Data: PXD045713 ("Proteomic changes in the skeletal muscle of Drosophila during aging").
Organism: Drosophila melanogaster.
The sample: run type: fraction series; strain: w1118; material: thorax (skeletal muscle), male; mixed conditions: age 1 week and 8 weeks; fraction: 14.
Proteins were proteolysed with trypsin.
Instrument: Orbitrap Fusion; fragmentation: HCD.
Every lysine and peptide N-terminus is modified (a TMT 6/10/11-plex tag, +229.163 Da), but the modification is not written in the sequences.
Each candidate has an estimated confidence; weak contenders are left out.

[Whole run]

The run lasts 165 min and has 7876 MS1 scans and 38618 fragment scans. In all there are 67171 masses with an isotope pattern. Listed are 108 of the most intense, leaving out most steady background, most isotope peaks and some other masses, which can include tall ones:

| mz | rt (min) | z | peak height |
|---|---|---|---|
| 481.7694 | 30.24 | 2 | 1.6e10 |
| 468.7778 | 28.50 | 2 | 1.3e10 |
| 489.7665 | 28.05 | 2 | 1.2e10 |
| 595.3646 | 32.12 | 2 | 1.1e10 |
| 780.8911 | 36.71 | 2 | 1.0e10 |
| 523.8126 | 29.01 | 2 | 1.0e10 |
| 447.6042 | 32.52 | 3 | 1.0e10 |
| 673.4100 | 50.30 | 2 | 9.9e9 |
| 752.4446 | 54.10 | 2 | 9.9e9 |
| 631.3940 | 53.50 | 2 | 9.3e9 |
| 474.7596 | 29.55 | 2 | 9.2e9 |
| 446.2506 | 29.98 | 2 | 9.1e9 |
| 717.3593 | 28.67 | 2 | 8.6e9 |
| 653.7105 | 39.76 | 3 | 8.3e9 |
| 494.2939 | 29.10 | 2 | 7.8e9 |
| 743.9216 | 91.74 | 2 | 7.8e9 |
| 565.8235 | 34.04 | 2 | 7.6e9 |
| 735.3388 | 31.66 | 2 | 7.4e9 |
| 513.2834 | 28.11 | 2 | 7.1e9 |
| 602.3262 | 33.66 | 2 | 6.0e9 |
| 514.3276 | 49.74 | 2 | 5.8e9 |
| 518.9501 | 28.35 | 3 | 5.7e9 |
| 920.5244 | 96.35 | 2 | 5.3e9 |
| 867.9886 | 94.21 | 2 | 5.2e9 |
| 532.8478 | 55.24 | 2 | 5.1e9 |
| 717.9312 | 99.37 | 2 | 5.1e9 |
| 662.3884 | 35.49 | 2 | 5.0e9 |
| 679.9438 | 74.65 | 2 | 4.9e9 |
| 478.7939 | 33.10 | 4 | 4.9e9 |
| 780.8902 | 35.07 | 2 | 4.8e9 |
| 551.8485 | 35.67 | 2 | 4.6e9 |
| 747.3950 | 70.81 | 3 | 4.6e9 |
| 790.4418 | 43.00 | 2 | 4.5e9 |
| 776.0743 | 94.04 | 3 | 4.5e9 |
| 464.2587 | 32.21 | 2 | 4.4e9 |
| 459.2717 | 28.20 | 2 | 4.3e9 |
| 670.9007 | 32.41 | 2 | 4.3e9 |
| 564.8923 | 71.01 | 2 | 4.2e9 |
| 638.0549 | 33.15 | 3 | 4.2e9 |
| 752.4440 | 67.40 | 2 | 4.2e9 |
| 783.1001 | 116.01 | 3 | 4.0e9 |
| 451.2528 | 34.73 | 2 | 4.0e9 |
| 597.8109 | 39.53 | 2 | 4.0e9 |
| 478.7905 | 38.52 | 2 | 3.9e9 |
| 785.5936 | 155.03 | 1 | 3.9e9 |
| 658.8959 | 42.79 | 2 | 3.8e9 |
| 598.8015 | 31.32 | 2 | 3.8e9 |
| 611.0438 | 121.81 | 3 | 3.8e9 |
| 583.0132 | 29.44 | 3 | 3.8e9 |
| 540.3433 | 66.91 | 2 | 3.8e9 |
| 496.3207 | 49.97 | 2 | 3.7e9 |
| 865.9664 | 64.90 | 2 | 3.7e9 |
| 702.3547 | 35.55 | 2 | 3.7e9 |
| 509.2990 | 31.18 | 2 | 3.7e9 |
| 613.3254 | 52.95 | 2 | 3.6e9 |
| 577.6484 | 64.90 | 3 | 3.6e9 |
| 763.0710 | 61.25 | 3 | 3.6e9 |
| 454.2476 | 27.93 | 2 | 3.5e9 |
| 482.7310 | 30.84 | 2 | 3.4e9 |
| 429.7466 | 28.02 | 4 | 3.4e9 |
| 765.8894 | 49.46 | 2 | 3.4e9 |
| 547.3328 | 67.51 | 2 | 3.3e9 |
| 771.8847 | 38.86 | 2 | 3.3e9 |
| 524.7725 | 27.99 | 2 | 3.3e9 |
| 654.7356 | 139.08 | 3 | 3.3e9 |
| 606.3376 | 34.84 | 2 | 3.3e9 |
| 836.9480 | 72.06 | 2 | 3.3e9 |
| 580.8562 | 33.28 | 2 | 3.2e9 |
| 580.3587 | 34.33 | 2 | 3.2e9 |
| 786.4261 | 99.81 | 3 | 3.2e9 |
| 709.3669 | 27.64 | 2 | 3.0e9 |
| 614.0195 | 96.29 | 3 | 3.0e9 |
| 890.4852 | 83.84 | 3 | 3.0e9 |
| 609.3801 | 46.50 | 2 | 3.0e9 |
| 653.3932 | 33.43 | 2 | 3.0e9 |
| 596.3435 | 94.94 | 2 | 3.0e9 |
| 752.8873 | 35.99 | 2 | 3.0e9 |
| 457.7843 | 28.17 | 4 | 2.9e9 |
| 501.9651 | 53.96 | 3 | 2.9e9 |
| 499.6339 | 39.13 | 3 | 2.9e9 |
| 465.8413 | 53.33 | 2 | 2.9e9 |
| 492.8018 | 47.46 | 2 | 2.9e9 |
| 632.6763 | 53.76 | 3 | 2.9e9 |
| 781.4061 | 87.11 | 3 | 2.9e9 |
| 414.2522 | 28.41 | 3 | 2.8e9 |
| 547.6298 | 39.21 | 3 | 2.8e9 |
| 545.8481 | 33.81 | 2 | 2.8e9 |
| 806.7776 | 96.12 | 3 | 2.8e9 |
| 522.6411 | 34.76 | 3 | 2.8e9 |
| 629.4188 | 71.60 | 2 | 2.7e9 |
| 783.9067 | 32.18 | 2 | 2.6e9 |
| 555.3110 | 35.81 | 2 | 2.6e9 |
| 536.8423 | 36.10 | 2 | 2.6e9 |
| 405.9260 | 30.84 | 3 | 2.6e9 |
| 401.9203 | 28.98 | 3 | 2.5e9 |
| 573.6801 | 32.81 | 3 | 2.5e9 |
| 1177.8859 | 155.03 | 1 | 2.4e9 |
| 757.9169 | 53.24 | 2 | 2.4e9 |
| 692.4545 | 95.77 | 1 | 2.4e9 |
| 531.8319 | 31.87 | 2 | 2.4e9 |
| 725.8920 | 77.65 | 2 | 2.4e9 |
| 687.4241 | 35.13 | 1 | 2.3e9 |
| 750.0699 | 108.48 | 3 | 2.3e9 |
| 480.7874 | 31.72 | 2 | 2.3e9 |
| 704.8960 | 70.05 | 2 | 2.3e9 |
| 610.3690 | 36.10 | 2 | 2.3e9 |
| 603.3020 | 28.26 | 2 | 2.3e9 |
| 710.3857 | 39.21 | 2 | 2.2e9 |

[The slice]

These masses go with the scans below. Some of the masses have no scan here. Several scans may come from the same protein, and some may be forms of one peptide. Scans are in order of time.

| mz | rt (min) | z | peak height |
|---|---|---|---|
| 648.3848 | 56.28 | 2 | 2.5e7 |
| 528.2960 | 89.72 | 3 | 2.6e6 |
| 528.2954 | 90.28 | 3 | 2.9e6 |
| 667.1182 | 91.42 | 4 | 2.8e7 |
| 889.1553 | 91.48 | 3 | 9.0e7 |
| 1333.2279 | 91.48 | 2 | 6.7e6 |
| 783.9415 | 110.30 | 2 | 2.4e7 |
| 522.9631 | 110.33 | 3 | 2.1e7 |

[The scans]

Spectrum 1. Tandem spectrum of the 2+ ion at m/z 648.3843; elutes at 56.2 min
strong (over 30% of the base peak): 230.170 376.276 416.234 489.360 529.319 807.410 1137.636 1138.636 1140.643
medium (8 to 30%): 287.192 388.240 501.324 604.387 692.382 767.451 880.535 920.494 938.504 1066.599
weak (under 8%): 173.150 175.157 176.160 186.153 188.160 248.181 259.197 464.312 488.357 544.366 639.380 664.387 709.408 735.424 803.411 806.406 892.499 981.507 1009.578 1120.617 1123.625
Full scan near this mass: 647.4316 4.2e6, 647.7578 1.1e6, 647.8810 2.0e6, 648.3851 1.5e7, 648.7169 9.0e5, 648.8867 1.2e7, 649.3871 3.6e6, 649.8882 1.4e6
Best hit: GELYDLK [very strong]
Assigned peaks: [(230.170, "intact tag"), (259.197, "a1"), (287.192, "b1"), (376.276, "y1"), (388.240, "a2"), (416.234, "b2"), (489.360, "y2"), (501.324, "a3"), (529.319, "b3"), (604.387, "y3"), (639.380, "prec-H2O²⁺"), (664.387, "a4"), (692.382, "b4"), (767.451, "y4"), (807.410, "b5"), (880.535, "y5"), (892.499, "a6"), (920.494, "b6"), (1009.578, "y6")]

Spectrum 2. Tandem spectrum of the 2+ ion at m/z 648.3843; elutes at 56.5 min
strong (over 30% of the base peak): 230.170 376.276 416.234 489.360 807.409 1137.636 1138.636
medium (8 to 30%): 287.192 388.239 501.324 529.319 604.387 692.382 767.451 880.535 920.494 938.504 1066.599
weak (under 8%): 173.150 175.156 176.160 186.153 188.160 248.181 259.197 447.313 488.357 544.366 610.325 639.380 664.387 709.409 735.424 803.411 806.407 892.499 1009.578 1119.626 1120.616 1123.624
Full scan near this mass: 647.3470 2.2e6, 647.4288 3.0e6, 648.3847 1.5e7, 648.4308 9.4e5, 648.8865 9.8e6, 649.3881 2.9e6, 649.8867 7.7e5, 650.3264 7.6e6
The same precursor as scan 1 and at about the same time. Shared peaks include scan 1's b5, b6, y1, y2, y3, y4, y5 and y6.
Best hit: GELYDLK [very strong]
Assigned peaks: [(230.170, "intact tag"), (259.197, "a1"), (287.192, "b1"), (376.276, "y1"), (388.239, "a2"), (416.234, "b2"), (489.360, "y2"), (501.324, "a3"), (529.319, "b3"), (604.387, "y3"), (639.380, "prec-H2O²⁺"), (664.387, "a4"), (692.382, "b4"), (767.451, "y4"), (807.409, "b5"), (880.535, "y5"), (892.499, "a6"), (920.494, "b6"), (1009.578, "y6")]

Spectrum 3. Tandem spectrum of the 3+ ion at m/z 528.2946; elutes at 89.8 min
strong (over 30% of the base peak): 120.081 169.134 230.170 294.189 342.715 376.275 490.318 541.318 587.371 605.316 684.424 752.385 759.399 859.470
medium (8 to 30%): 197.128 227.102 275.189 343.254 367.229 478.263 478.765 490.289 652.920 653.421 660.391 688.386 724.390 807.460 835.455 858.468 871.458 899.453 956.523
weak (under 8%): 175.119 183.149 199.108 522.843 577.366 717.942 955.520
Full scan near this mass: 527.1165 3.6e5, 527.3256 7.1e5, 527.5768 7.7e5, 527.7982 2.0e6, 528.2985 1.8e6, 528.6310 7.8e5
Best hit: LM[+15.9949]DFFPPNK [very strong]
Assigned peaks: [(120.081, "immonium F"), (230.170, "intact tag"), (294.189, "y3²⁺"), (342.715, "y4²⁺"), (343.254, "b1"), (376.275, "y1"), (490.289, "b2"), (490.318, "y2"), (541.318, "b3-CH4SO"), (587.371, "y3"), (605.316, "b3"), (684.424, "y4"), (688.386, "b4-CH4SO"), (724.390, "a4"), (752.385, "b4"), (835.455, "b5-CH4SO"), (871.458, "a5"), (899.453, "b5")]

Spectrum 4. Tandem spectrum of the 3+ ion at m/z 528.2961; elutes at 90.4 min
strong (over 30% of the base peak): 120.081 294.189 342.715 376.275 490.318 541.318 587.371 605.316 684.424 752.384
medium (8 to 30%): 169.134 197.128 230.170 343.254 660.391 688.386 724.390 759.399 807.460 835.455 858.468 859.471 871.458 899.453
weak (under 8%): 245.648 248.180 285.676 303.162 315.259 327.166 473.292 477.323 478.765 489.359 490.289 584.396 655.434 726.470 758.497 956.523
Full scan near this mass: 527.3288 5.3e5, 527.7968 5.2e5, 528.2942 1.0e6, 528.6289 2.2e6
Same precursor as scan 3. The peaks in common include scan 3's b4, b5, y1, y2, y3, y3²⁺, y4 and y4²⁺.
Best hit: LM[+15.9949]DFFPPNK [very strong]
Assigned peaks: [(120.081, "immonium F"), (230.170, "intact tag"), (285.676, "y3-NH3²⁺"), (294.189, "y3²⁺"), (315.259, "a1"), (342.715, "y4²⁺"), (343.254, "b1"), (376.275, "y1"), (473.292, "y2-NH3"), (490.289, "b2"), (490.318, "y2"), (541.318, "b3-CH4SO"), (587.371, "y3"), (605.316, "b3"), (684.424, "y4"), (688.386, "b4-CH4SO"), (724.390, "a4"), (752.384, "b4"), (835.455, "b5-CH4SO"), (871.458, "a5"), (899.453, "b5")]

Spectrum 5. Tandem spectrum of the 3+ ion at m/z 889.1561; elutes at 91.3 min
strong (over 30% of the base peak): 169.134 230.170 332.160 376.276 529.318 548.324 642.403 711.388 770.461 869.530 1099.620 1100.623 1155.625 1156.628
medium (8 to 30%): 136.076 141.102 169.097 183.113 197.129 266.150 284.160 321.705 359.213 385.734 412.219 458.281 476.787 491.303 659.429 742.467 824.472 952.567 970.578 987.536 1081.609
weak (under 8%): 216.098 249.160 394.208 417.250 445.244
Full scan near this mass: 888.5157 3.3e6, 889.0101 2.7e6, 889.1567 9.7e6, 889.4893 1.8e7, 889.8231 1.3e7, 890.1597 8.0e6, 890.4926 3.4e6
Best hit: EVALQVTEPVSQPAYIYGDK [very strong]
Assigned peaks: [(136.076, "immonium Y"), (141.102, "int(PA-CO)"), (169.097, "int(PA)"), (169.134, "int(PV-CO)"), (197.129, "int(PV)"), (216.098, "int(SQ)"), (230.170, "intact tag"), (266.150, "y3-NH3²⁺"), (284.160, "int(PVS)"), (332.160, "int(PAY)"), (359.213, "b1"), (376.276, "y1"), (412.219, "int(PVSQ)"), (445.244, "int(PAYI)"), (458.281, "b2"), (491.303, "y2"), (529.318, "b3"), (548.324, "y3"), (642.403, "b4"), (711.388, "y4"), (742.467, "a5"), (770.461, "b5"), (824.472, "y5"), (869.530, "b6"), (952.567, "b7-H2O"), (970.578, "b7"), (987.536, "y6"), (1081.609, "b8-H2O"), (1099.620, "b8"), (1100.623, "b8 13C"), (1155.625, "y8"), (1156.628, "y8 13C")]

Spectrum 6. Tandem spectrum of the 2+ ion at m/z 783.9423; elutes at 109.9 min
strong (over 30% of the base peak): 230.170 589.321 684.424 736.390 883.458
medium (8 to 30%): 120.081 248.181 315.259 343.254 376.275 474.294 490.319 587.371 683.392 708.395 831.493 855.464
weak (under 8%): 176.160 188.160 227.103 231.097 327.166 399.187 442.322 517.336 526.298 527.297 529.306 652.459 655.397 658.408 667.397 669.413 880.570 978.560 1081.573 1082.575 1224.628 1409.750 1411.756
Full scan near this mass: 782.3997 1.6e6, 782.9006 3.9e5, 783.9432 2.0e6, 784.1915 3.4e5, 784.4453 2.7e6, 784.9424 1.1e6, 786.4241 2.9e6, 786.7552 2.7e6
Compared with scan 3, the neutral mass is about 15.99 Da lighter. The peaks in common include that scan's b1, y1, y2, y3 and y4. Shifted by that mass: that scan's b2 to 474.294, b3 to 589.321, b4 to 736.390, b5 to 883.458.
Best hit: LMDFFPPNK [very strong]
Assigned peaks: [(120.081, "immonium F"), (230.170, "intact tag"), (315.259, "a1"), (343.254, "b1"), (376.275, "y1"), (474.294, "b2"), (490.319, "y2"), (587.371, "y3"), (589.321, "b3"), (667.397, "y4-NH3"), (684.424, "y4"), (708.395, "a4"), (736.390, "b4"), (831.493, "y5"), (855.464, "a5"), (883.458, "b5"), (978.560, "y6"), (1224.628, "y8")]

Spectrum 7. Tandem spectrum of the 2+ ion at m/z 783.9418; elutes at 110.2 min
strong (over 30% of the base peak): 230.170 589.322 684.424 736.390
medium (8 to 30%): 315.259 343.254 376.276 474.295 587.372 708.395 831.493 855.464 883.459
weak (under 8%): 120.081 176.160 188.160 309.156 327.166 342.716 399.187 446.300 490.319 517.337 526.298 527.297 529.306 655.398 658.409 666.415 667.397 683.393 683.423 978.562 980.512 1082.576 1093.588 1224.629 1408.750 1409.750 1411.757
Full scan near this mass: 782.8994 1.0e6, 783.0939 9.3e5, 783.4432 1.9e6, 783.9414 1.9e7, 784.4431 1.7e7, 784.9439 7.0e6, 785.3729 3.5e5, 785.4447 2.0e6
The same precursor as scan 6 and at about the same time. Shared peaks include that scan's b5, y1, y2, y3, y4, y5, y6 and y8.
Best hit: LMDFFPPNK [very strong]
Assigned peaks: [(120.081, "immonium F"), (230.170, "intact tag"), (309.156, "int(PPN)"), (315.259, "a1"), (342.716, "y4²⁺"), (343.254, "b1"), (376.276, "y1"), (446.300, "a2"), (474.295, "b2"), (490.319, "y2"), (587.372, "y3"), (589.322, "b3"), (666.415, "y4-H2O"), (667.397, "y4-NH3"), (684.424, "y4"), (708.395, "a4"), (736.390, "b4"), (831.493, "y5"), (855.464, "a5"), (883.459, "b5"), (978.562, "y6"), (980.512, "b6"), (1093.588, "y7"), (1224.629, "y8")]

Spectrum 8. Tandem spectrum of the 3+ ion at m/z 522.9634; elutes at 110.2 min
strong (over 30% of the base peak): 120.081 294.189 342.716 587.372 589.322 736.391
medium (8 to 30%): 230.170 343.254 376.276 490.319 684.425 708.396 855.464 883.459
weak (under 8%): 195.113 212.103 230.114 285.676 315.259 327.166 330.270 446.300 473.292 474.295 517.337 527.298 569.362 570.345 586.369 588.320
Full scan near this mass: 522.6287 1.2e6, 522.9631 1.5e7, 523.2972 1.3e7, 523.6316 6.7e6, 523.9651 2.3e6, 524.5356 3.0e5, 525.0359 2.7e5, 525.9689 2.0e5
The same neutral mass as scan 7, at another charge and at about the same time. Shared peaks include scan 7's b3, b4, b5, y1, y2, y3, y4 and y4²⁺.
Best hit: LMDFFPPNK [very strong]
Assigned peaks: [(120.081, "immonium F"), (195.113, "int(PP)"), (212.103, "int(PN)"), (230.170, "intact tag"), (285.676, "y3-NH3²⁺"), (294.189, "y3²⁺"), (315.259, "a1"), (342.716, "y4²⁺"), (343.254, "b1"), (376.276, "y1"), (446.300, "a2"), (473.292, "y2-NH3"), (474.295, "b2"), (490.319, "y2"), (569.362, "y3-H2O"), (570.345, "y3-NH3"), (587.372, "y3"), (589.322, "b3"), (684.425, "y4"), (708.396, "a4"), (736.391, "b4"), (855.464, "a5"), (883.459, "b5")]

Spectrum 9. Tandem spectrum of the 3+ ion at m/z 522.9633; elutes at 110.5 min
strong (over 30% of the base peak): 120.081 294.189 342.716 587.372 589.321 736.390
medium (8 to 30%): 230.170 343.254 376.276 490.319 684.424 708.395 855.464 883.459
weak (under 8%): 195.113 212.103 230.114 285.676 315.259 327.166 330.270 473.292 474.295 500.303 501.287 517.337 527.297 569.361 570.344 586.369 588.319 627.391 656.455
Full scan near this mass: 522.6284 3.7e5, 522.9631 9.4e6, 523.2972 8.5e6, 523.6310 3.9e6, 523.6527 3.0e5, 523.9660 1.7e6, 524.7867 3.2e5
The same precursor as scan 8 and at about the same time. Shared peaks include scan 8's b4, b5, y1, y2, y3, y3²⁺, y4 and y4²⁺.
Best hit: LMDFFPPNK [very strong]
Assigned peaks: [(120.081, "immonium F"), (195.113, "int(PP)"), (212.103, "int(PN)"), (230.170, "intact tag"), (285.676, "y3-NH3²⁺"), (294.189, "y3²⁺"), (315.259, "a1"), (342.716, "y4²⁺"), (343.254, "b1"), (376.276, "y1"), (473.292, "y2-NH3"), (474.295, "b2"), (490.319, "y2"), (569.361, "y3-H2O"), (570.344, "y3-NH3"), (587.372, "y3"), (589.321, "b3"), (684.424, "y4"), (708.395, "a4"), (736.390, "b4"), (855.464, "a5"), (883.459, "b5")]

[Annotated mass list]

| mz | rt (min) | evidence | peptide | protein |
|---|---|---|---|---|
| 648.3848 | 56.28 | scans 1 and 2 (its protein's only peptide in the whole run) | GELYDLK | GH22844p (B3DMP9) (rests on one peptide) |
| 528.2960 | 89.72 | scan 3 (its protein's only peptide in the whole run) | LM[+15.9949]DFFPPNK | kra (rests on one peptide) |
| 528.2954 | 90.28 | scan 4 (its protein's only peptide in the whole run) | LM[+15.9949]DFFPPNK | kra (rests on one peptide) |
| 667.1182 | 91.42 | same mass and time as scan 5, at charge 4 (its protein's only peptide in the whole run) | EVALQVTEPVSQPAYIYGDK | Ppn (rests on one peptide) |
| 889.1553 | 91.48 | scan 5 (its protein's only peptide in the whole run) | EVALQVTEPVSQPAYIYGDK | Ppn (rests on one peptide) |
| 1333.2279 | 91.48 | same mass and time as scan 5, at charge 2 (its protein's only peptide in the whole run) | EVALQVTEPVSQPAYIYGDK | Ppn (rests on one peptide) |
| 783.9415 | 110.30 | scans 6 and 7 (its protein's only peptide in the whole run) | LMDFFPPNK | kra (rests on one peptide) |
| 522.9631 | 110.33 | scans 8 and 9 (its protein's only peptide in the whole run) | LMDFFPPNK | kra (rests on one peptide) |